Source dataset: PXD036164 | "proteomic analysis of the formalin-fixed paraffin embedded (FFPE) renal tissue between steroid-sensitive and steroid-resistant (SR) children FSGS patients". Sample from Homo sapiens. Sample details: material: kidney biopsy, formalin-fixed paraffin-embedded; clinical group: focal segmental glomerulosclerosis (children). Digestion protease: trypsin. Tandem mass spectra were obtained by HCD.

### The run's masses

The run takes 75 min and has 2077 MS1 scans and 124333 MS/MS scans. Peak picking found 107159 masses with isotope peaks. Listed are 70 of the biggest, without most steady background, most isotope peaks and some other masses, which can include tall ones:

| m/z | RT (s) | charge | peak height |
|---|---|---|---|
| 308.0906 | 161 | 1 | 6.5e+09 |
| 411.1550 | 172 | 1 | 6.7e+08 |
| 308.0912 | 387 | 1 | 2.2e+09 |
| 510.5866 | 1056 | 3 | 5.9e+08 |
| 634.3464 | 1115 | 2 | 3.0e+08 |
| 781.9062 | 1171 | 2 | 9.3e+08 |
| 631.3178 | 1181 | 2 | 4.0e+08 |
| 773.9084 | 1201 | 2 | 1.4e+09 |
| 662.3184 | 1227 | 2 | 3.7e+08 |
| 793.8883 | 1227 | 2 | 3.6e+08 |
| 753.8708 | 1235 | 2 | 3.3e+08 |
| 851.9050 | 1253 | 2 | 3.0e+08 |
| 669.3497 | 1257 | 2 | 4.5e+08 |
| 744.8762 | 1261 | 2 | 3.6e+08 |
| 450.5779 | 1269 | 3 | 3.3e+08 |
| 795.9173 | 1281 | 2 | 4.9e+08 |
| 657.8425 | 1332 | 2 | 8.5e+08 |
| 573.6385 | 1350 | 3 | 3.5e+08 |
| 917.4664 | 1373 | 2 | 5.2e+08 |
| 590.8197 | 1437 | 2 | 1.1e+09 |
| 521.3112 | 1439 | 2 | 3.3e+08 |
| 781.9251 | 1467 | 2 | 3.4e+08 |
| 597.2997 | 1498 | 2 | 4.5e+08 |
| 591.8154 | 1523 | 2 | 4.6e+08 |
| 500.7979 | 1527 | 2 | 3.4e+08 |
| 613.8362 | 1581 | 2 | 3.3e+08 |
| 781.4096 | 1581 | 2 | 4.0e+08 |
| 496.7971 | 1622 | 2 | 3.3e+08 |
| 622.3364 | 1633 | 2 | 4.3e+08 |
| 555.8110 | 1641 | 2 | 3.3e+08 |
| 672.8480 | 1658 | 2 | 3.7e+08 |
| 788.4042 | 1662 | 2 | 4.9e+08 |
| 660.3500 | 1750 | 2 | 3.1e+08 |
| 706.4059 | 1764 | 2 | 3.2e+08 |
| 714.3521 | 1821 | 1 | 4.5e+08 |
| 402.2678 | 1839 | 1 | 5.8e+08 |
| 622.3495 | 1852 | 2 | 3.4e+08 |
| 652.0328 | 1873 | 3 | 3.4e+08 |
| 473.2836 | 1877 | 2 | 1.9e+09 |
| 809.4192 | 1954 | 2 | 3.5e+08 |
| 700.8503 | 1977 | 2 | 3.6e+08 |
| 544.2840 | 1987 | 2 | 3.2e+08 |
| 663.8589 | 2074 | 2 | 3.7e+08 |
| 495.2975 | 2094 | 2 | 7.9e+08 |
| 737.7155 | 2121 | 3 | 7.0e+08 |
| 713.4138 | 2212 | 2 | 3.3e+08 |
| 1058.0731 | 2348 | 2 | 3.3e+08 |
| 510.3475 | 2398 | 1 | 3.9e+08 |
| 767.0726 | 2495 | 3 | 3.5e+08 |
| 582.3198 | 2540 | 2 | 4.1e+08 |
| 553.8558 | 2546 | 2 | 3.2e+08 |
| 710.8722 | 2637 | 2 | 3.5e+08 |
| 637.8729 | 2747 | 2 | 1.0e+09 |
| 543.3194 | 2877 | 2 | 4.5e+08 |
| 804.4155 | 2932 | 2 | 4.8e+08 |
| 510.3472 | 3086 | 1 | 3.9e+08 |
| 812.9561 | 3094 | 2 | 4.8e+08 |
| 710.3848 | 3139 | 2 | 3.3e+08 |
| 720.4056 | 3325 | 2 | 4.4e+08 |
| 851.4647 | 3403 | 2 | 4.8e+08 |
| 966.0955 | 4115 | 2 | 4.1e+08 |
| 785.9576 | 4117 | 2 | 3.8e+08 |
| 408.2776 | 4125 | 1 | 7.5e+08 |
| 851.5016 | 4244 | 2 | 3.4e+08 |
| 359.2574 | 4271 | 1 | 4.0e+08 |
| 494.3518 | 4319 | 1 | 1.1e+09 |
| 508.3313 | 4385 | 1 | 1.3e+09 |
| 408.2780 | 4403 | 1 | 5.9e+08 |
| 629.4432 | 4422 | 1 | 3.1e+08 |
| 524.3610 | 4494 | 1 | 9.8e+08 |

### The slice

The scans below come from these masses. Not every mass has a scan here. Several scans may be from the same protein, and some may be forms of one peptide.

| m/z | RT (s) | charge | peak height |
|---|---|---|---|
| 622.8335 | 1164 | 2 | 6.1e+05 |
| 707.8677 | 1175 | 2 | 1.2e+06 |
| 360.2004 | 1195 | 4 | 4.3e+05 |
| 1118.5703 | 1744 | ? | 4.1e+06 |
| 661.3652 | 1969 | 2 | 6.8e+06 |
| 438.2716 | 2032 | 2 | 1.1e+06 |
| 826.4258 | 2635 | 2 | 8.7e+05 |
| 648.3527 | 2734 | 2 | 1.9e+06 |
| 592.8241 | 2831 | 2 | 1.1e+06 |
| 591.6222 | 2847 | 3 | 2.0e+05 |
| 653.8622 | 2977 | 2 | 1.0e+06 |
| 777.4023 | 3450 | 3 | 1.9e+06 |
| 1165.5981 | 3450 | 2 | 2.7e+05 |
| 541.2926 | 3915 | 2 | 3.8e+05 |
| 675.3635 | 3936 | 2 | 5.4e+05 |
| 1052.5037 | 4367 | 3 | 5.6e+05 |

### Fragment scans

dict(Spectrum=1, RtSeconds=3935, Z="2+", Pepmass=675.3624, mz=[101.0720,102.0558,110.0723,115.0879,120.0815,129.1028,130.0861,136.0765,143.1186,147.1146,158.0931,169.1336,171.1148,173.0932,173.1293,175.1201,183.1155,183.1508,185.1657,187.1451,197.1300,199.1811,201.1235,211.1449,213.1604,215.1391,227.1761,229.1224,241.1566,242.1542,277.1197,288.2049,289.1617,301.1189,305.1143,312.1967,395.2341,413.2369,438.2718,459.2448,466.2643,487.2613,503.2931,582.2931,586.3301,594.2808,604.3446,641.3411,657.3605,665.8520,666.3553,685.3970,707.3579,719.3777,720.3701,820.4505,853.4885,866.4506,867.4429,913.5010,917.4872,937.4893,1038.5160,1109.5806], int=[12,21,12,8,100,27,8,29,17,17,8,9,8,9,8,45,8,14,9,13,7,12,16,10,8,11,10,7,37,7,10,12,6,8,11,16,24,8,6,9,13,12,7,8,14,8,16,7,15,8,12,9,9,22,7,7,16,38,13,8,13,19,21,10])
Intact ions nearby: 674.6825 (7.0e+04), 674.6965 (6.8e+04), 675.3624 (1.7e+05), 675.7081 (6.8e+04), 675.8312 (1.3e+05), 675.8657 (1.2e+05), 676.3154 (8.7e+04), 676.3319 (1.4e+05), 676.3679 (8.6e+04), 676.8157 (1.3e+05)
Candidates, best first:
1) [+27.9949]-VLATAFDTTLGGR [90%]
Source protein: Heat shock 70 kDa protein 4 (HSPA4, P34932)
Labelled peaks: 120.0815: F immonium; 143.1186: LG-CO internal; 158.0931: y1-NH3; 171.1148: LG internal; 173.0932: AT internal; 175.1201: y1; 187.1451: TL-CO internal; 197.1300: TL-H2O internal; 213.1604: a2; 215.1391: TL internal; 241.1566: b2; 289.1617: y3; 312.1967: b3; 395.2341: b4-H2O; 413.2369: b4; 466.2643: b5-H2O; 503.2931: y5; 586.3301: y6-H2O; 604.3446: y6; 666.3553: parent-H2O 2+; 719.3777: y7; 866.4506: y8; 937.4893: y9; 1038.5160: y10; 1109.5806: y11

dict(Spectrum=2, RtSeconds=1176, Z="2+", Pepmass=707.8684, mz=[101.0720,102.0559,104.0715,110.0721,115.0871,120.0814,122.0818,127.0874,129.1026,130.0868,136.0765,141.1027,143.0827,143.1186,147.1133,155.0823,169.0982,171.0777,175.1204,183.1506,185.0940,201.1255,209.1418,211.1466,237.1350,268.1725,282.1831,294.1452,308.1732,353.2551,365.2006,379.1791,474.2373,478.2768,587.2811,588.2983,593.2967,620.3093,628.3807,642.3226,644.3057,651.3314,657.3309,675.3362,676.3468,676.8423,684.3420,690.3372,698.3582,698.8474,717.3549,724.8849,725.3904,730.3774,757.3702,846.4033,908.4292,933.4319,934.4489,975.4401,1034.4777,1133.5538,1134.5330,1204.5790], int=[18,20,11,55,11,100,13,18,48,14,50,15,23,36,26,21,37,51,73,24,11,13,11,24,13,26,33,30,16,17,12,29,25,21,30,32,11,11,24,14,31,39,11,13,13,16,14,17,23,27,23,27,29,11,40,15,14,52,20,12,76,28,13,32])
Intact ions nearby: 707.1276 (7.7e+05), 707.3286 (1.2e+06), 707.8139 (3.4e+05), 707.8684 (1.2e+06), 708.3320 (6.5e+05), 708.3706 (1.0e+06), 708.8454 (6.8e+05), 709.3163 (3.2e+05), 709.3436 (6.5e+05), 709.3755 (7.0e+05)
Candidates, best first:
1) LPAVTSEEGGVAER [99%]
Source protein: Nesprin-2 (SYNE2, Q8WXH0)
Labelled peaks: 102.0559: E immonium; 175.1204: y1; 183.1506: a2; 211.1466: b2; 282.1831: b3; 642.3226: y13-H2O 2+; 651.3314: y13 2+; 698.8474: parent-H2O 2+; 717.3549: y7; 846.4033: y8; 933.4319: y9; 1034.4777: y10; 1133.5538: y11; 1204.5790: y12

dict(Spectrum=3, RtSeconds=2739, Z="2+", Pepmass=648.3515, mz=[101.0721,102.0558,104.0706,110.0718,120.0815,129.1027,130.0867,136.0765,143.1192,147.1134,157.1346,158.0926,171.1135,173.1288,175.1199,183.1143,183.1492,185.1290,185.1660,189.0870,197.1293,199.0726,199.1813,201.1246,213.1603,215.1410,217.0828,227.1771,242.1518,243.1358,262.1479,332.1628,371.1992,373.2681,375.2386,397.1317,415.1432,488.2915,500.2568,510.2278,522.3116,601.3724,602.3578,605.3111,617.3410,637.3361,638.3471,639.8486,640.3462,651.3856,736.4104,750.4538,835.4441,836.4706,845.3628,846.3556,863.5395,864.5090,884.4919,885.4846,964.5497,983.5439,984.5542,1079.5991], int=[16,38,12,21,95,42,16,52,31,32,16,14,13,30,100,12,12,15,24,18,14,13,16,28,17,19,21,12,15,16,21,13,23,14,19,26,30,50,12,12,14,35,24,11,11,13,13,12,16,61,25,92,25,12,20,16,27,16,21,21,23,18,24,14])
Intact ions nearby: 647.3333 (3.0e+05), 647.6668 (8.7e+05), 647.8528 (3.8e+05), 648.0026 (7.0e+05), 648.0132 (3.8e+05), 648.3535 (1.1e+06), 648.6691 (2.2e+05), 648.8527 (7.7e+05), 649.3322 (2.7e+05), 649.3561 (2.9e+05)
Candidates, best first:
1) ESDTIVYLLSR [99%]
Source protein: WD repeat-containing protein 72 (WDR72, Q3MJ13)
Labelled peaks: 102.0558: a1; 136.0765: Y immonium; 158.0926: y1-NH3; 175.1199: y1; 189.0870: a2; 199.0726: b2-H2O; 217.0828: b2; 375.2386: y3; 415.1432: b4-H2O; 651.3856: y5; 750.4538: y6; 863.5395: y7

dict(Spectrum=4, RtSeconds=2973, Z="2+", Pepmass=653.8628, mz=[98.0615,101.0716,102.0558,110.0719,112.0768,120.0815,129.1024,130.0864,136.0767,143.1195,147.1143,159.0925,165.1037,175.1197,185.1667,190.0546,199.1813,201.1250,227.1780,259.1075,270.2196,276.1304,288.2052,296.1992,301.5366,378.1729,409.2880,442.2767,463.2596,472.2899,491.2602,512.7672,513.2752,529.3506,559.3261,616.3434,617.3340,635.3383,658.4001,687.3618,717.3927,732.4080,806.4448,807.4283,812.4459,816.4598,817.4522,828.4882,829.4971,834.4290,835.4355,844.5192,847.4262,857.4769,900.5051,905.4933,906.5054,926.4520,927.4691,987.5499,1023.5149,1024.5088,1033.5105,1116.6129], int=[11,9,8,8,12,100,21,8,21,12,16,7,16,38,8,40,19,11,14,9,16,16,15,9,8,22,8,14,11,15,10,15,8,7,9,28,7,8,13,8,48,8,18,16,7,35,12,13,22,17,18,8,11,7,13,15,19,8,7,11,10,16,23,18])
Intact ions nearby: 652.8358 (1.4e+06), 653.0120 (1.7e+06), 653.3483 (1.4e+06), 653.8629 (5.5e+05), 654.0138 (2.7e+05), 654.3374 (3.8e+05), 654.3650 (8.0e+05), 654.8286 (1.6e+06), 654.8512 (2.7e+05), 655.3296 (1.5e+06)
Candidates, best first:
1) LIC[+47.9847]LVTGSPSIR [90%]
Source protein: Aspartate--tRNA ligase, mitochondrial (DARS2, Q6PI48)
Labelled peaks: 175.1197: y1; 199.1813: a2; 227.1780: b2; 288.2052: y2; 378.1729: b3; 463.2596: a4; 472.2899: y4; 491.2602: b4; 559.3261: y5; 616.3434: y6; 717.3927: y7; 807.4283: a8; 816.4598: y8; 835.4355: b8

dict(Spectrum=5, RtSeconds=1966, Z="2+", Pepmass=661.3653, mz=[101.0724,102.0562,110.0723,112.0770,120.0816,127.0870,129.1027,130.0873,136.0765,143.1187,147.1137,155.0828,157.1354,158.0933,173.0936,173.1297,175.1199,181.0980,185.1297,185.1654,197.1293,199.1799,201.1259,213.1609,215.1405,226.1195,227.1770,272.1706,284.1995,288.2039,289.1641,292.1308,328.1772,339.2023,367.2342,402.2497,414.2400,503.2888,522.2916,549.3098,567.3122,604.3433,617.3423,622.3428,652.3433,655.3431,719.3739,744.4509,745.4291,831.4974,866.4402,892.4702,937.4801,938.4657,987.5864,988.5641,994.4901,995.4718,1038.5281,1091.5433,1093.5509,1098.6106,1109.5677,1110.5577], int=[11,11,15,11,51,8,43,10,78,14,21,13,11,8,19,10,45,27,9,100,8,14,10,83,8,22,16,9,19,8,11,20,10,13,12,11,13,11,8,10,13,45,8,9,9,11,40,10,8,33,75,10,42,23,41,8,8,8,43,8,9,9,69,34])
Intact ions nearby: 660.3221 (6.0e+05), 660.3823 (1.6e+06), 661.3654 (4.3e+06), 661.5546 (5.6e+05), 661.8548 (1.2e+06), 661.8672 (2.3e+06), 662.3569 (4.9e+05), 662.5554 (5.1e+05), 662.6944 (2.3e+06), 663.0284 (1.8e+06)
Compared with scan 1, this peptide measures about 27.99 Da lighter. The peaks in common include that scan's y1, y3, y6, y7, y8, y9, y10 and y11. Moved by the same mass: that scan's b2 to 213.1609, b3 to 284.1995.
Candidates, best first:
1) VLATAFDTTLGGR [99%]
Source protein: Heat shock 70 kDa protein 4 (HSPA4, P34932)
Labelled peaks: 120.0816: F immonium; 155.0828: AT-H2O internal; 157.1354: LA-CO internal; 158.0933: y1-NH3; 173.0936: AT internal; 175.1199: y1; 185.1297: LA internal; 185.1654: a2; 197.1293: TL-H2O internal; 213.1609: b2; 215.1405: TL internal; 284.1995: b3; 289.1641: y3; 367.2342: b4-H2O; 402.2497: y4; 604.3433: y6; 719.3739: y7; 866.4402: y8; 937.4801: y9; 1038.5281: y10; 1109.5677: y11

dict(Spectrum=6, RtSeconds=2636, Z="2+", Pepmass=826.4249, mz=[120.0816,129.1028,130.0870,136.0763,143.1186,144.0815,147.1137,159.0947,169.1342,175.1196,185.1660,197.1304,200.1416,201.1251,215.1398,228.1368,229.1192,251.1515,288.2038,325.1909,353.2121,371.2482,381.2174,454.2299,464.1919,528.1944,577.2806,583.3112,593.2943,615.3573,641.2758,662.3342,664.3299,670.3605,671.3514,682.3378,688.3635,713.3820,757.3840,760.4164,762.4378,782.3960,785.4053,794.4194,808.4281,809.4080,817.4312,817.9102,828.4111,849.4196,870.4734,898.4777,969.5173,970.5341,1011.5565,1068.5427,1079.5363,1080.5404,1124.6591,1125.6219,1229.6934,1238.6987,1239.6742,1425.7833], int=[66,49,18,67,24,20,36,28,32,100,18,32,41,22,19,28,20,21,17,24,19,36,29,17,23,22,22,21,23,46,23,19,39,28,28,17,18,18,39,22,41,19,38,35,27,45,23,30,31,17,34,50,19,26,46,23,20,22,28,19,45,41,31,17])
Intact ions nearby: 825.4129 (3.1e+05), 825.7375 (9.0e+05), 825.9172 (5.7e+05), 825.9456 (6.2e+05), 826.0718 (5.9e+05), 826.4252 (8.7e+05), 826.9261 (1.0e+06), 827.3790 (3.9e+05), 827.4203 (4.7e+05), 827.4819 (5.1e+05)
Candidates, best first:
1) [+27.9949]-M[+15.9949]THNLLLNYGLYR [50%]
2) M[+15.9949]T[+27.9949]HNLLLNYGLYR [20%]
Too few site-determining ions to place the modification firmly.
Source protein: Histone deacetylase 1 (HDAC1, Q13547) (or a close relative), if the peptide is right
Labelled peaks for the leading candidate: 136.0763: Y immonium; 175.1196: y1; 464.1919: b4-CH4SO; 528.1944: b4; 577.2806: b5-CH4SO; 641.2758: b5; 671.3514: y5; 785.4053: y6; 794.4194: parent-CH4SO 2+; 817.4312: parent-H2O 2+; 817.9102: parent-NH3 2+; 849.4196: b7-H2O; 898.4777: y7; 1011.5565: y8; 1124.6591: y9; 1238.6987: y10

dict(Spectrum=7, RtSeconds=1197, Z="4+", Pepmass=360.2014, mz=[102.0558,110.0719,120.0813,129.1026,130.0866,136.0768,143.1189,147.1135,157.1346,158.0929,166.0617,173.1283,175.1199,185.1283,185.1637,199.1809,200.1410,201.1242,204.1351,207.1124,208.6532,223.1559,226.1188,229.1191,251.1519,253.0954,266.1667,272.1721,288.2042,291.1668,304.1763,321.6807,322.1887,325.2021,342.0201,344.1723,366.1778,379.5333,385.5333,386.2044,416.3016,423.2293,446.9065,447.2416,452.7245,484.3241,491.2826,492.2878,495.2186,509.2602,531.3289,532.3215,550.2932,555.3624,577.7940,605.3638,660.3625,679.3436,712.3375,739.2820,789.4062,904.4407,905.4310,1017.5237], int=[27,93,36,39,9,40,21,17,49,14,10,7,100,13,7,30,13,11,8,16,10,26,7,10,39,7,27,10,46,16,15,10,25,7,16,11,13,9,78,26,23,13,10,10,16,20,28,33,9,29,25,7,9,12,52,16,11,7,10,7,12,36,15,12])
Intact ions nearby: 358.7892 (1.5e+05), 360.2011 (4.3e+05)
Candidates, best first:
1) VALHLDEEDKLR [99%]
Source protein: Kynureninase (KYNU, Q16719)
Labelled peaks: 102.0558: E immonium; 110.0719: H immonium; 143.1189: a2; 157.1346: AL-CO internal; 158.0929: y1-NH3; 175.1199: y1; 185.1283: AL internal; 200.1410: y3-NH3 2+; 201.1242: LD-CO internal; 208.6532: y3 2+; 223.1559: LH-CO internal; 229.1191: LD internal; 251.1519: LH internal; 266.1667: y4 2+; 288.2042: y2; 321.6807: y5-H2O 2+; 322.1887: ALH internal; 366.1778: HLD internal; 385.5333: y9 3+; 386.2044: y6-H2O 2+; 416.3016: y3; 423.2293: y10 3+; 446.9065: y11 3+; 447.2416: y11 3+ isotope; 452.7245: y7 2+; 495.2186: HLDE internal; 509.2602: y8 2+; 531.3289: y4; 577.7940: y9 2+; 660.3625: y5; 789.4062: y6; 904.4407: y7; 1017.5237: y8

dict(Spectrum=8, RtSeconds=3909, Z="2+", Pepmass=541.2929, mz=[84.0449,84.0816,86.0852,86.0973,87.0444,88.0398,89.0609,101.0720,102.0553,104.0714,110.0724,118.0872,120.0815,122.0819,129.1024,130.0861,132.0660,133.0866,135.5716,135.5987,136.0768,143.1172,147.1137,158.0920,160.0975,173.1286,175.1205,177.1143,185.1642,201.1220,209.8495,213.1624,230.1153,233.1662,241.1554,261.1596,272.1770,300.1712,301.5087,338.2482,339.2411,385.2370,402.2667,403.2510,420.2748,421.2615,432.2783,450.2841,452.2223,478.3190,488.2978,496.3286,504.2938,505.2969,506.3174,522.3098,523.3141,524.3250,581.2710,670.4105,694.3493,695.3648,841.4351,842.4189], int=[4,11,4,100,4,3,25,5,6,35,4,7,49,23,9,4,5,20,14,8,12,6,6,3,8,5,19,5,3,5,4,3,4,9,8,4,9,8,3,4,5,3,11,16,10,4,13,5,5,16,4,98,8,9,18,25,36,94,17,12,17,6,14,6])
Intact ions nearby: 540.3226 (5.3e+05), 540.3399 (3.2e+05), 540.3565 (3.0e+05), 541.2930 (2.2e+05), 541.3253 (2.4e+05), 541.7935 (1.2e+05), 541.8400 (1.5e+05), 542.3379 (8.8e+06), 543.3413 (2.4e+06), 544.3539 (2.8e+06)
Candidates, best first:
1) [+27.9949]-VIFLENYR [70%]
Source protein: Glycogen phosphorylase, brain form (PYGB, P11216) (or a close relative), if the peptide is right
Labelled peaks: 84.0449: E-H2O immonium; 86.0973: L/I immonium; 102.0553: E immonium; 120.0815: F immonium; 136.0768: Y immonium; 158.0920: y1-NH3; 175.1205: y1; 213.1624: a2; 241.1554: b2; 452.2223: y3; 581.2710: y4; 694.3493: y5; 841.4351: y6

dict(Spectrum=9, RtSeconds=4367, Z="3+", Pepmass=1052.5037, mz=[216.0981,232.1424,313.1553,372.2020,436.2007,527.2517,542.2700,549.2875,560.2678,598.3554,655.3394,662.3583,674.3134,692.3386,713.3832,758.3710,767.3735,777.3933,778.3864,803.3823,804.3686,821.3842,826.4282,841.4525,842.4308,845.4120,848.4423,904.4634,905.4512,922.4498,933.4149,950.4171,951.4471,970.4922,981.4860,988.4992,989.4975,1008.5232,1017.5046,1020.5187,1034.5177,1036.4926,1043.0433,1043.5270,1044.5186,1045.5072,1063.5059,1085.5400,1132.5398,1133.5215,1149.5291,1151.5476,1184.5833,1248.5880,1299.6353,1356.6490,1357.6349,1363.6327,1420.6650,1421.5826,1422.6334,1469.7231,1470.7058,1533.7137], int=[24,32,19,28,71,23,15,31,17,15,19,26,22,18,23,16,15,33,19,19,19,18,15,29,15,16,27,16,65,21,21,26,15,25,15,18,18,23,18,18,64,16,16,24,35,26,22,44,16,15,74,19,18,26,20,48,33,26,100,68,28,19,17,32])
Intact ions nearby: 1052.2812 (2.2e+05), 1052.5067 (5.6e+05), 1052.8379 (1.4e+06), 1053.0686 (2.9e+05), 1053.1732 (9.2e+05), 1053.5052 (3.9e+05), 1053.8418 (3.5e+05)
Candidates, best first:
1) NTESLFEELSSAGSGLIGDVDEGADLLGM[+15.9949]GR [99%]
Source protein: C-Jun-amino-terminal kinase-interacting protein 4 (SPAG9, O60271)
Labelled peaks: 216.0981: b2; 232.1424: y2; 372.2020: y4-CH4SO; 436.2007: y4; 527.2517: b5-H2O; 549.2875: y5; 662.3583: y6; 674.3134: b6-H2O; 692.3386: b6; 758.3710: y15-H2O 2+; 767.3735: y15 2+; 777.3933: y7; 821.3842: b7; 848.4423: y8; 905.4512: y9; 950.4171: b8; 951.4471: y20-NH3 2+; 1034.5177: y10; 1045.5072: b9-H2O; 1063.5059: b9; 1132.5398: b10-H2O; 1133.5215: b10-NH3; 1149.5291: y11; 1248.5880: y12; 1299.6353: y13-CH4SO; 1356.6490: y14-CH4SO; 1363.6327: y13; 1420.6650: y14; 1470.7058: y29 2+; 1533.7137: y15

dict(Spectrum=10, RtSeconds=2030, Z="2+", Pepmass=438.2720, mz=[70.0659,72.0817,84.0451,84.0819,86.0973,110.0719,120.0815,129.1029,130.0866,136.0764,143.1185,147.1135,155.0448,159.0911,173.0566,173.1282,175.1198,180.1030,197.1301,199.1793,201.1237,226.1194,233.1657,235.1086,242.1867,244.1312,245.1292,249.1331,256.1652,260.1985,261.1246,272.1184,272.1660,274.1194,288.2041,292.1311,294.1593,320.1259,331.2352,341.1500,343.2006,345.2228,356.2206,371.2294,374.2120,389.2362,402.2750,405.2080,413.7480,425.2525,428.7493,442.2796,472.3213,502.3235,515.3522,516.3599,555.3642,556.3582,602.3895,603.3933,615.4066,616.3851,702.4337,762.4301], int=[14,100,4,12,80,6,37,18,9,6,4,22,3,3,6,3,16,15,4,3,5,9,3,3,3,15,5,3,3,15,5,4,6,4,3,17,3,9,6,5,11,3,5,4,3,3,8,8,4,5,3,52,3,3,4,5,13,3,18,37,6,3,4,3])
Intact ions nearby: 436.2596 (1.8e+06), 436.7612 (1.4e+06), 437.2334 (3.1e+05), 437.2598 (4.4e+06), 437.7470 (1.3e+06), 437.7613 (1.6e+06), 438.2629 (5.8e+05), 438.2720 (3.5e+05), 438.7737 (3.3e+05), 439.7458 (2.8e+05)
Candidates, best first:
1) LM[+15.9949]LIELK [99%]
Source protein: Nesprin-2 (SYNE2, Q8WXH0)
Labelled peaks: 84.0451: E-H2O immonium; 84.0819: K-NH3 immonium; 86.0973: L/I immonium; 129.1029: y1-H2O; 130.0866: y1-NH3; 147.1135: y1; 197.1301: b2-CH4SO; 242.1867: y2-H2O; 260.1985: y2; 261.1246: b2; 356.2206: LIE internal; 371.2294: y3-H2O; 374.2120: b3; 389.2362: y3; 502.3235: y4; 615.4066: y5; 762.4301: y6
Another precursor seems to contribute: GDFIPGLR [z=2] - 173.0566: b2; 175.1198: y1; 288.2041: y2; 320.1259: b3; 345.2228: y3; 442.2796: y4; 555.3642: y5; 702.4337: y6

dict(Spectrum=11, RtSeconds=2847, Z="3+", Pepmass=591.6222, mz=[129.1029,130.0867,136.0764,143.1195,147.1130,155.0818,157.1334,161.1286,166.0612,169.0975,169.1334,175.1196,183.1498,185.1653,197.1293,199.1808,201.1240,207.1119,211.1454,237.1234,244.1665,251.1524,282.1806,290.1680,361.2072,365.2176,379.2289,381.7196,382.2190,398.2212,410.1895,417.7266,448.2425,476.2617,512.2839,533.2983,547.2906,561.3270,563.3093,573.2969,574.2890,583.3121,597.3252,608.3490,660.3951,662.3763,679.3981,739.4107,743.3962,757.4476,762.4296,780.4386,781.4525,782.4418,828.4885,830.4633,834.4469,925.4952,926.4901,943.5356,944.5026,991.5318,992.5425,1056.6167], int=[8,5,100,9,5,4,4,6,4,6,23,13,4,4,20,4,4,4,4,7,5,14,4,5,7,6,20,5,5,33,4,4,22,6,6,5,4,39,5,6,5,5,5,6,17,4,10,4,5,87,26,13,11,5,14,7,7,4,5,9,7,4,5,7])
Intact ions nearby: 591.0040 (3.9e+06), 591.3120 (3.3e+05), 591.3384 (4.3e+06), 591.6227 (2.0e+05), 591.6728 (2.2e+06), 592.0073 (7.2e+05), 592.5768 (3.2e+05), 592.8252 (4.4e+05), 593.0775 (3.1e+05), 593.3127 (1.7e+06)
Candidates, best first:
1) AFDFLSEETEASLASR [60%]
Source protein: C-Jun-amino-terminal kinase-interacting protein 4 (SPAG9, O60271), if the peptide is right
Labelled peaks: 175.1196: y1; 417.7266: y8 2+; 533.2983: y5; 834.4469: y8

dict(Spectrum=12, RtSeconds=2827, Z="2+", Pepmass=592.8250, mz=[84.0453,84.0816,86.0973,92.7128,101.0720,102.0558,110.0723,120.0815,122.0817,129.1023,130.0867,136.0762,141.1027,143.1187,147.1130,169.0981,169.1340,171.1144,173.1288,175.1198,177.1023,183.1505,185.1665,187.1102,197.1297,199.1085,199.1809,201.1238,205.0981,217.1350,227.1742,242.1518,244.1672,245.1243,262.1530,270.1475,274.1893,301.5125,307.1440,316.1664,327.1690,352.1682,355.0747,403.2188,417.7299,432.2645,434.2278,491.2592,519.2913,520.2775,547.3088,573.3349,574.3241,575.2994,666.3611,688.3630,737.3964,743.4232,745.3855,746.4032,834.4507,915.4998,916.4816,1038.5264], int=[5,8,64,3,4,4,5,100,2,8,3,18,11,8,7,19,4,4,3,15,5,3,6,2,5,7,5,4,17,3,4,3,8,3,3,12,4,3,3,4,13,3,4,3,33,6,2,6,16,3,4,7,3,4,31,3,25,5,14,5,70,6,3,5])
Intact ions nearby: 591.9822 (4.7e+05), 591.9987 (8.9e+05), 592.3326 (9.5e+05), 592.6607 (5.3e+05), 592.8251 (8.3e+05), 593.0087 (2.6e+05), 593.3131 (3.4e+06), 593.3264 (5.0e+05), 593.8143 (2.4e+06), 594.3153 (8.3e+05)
Candidates, best first:
1) [+27.9949]-GLAGLGDVAEVR [90%]
Source protein: Glycogen phosphorylase, brain form (PYGB, P11216)
Labelled peaks: 84.0453: E-H2O immonium; 86.0973: L/I immonium; 102.0558: E immonium; 171.1144: a2; 175.1198: y1; 199.1085: b2; 242.1518: a3; 270.1475: b3; 274.1893: y2; 327.1690: b4; 573.3349: y5; 688.3630: y6; 745.3855: y7; 915.4998: y9

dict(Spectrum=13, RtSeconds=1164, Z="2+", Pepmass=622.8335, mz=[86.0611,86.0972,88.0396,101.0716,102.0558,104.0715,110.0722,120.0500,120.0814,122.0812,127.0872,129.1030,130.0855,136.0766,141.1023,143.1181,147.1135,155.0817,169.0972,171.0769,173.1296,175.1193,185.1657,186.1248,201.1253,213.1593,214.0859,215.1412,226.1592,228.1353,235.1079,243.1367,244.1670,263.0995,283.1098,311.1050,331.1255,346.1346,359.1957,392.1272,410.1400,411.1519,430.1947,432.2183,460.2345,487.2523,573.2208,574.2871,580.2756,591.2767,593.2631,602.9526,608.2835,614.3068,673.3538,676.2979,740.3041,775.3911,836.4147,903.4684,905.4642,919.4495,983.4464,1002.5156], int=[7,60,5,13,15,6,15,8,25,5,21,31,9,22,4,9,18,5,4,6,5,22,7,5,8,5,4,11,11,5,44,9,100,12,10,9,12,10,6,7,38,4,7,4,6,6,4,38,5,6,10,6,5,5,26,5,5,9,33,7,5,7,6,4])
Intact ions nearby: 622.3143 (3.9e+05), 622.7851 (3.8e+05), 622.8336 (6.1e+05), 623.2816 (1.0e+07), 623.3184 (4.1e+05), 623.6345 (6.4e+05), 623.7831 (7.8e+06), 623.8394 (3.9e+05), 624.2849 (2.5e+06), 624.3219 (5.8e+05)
Candidates, best first:
1) ELVQTEIQER [98%]
Source protein: Nesprin-2 (SYNE2, Q8WXH0)
Labelled peaks: 86.0972: L/I immonium; 101.0716: Q immonium; 102.0558: a1; 175.1193: y1; 215.1412: a2; 243.1367: b2; 432.2183: y3; 614.3068: parent-NH3 2+; 775.3911: y6; 903.4684: y7; 1002.5156: y8
Another precursor seems to contribute: DFM[+15.9949]YVSQDPK [z=2] - 147.1135: y1; 244.1670: y2; 410.1400: b3; 487.2523: y4; 673.3538: y6; 836.4147: y7; 983.4464: y8

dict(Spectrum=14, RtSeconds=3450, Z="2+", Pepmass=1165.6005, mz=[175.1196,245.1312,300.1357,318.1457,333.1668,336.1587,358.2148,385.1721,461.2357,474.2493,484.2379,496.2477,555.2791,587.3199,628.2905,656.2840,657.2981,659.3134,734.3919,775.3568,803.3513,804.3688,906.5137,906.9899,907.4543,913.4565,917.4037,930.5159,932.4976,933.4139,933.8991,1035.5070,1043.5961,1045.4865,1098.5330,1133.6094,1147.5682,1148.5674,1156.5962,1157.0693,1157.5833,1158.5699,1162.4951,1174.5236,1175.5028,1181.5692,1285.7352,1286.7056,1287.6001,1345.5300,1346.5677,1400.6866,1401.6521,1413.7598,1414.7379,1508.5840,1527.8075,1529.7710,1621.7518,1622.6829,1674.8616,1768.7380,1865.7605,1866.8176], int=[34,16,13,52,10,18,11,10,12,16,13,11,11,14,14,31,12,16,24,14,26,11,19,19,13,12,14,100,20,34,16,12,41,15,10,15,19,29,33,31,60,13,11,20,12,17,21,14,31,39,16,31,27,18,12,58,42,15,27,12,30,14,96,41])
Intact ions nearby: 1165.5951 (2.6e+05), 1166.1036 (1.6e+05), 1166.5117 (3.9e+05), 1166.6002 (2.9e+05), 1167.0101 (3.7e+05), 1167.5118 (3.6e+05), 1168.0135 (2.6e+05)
Candidates, best first:
1) NFAADHFNQEILPVFLNANR [99%]
Source protein: Aspartate--tRNA ligase, mitochondrial (DARS2, Q6PI48)
Labelled peaks: 175.1196: y1; 474.2493: y4; 587.3199: y5; 628.2905: a6; 656.2840: b6; 734.3919: y6; 775.3568: a7; 803.3513: b7; 917.4037: b8; 930.5159: y8; 1043.5961: y9; 1156.5962: parent-H2O 2+; 1157.0693: parent-NH3 2+; 1285.7352: y11; 1287.6001: b11; 1400.6866: b12; 1413.7598: y12; 1527.8075: y13

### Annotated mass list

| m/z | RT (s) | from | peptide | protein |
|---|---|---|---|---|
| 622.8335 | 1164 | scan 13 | ELVQTEIQER | SYNE2 |
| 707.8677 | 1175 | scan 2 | LPAVTSEEGGVAER | SYNE2 |
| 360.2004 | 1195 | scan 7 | VALHLDEEDKLR | KYNU |
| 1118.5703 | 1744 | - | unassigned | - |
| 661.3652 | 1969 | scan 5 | VLATAFDTTLGGR | HSPA4 |
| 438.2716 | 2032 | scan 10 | LM[+15.9949]LIELK | SYNE2 |
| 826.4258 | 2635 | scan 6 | [+27.9949]-M[+15.9949]THNLLLNYGLYR (uncertain) | HDAC1 (or a close relative), if the peptide is right |
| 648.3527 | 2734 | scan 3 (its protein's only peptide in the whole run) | ESDTIVYLLSR | WDR72 (rests on one peptide) |
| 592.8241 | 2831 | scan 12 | [+27.9949]-GLAGLGDVAEVR | PYGB |
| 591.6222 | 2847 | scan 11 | AFDFLSEETEASLASR (uncertain) | SPAG9, if the peptide is right |
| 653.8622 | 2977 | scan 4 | LIC[+47.9847]LVTGSPSIR | DARS2 |
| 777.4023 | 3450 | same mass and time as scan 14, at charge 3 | NFAADHFNQEILPVFLNANR | DARS2 |
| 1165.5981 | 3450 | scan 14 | NFAADHFNQEILPVFLNANR | DARS2 |
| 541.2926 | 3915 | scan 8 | [+27.9949]-VIFLENYR (uncertain) | PYGB (or a close relative), if the peptide is right |
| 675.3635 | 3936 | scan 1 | [+27.9949]-VLATAFDTTLGGR | HSPA4 |
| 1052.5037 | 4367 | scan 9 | NTESLFEELSSAGSGLIGDVDEGADLLGM[+15.9949]GR | SPAG9 |

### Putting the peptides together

- Scans 2, 10 and 13: 3 peptides of Nesprin-2 (SYNE2, Q8WXH0). These scans cover residues 2156-2162, 3576-3585 and 4083-4096 of its 6885 residues.
- Scans 4 and 14: 2 peptides of Aspartate--tRNA ligase, mitochondrial (DARS2, Q6PI48). These scans cover residues 389-408 and 588-599 of its 645 residues.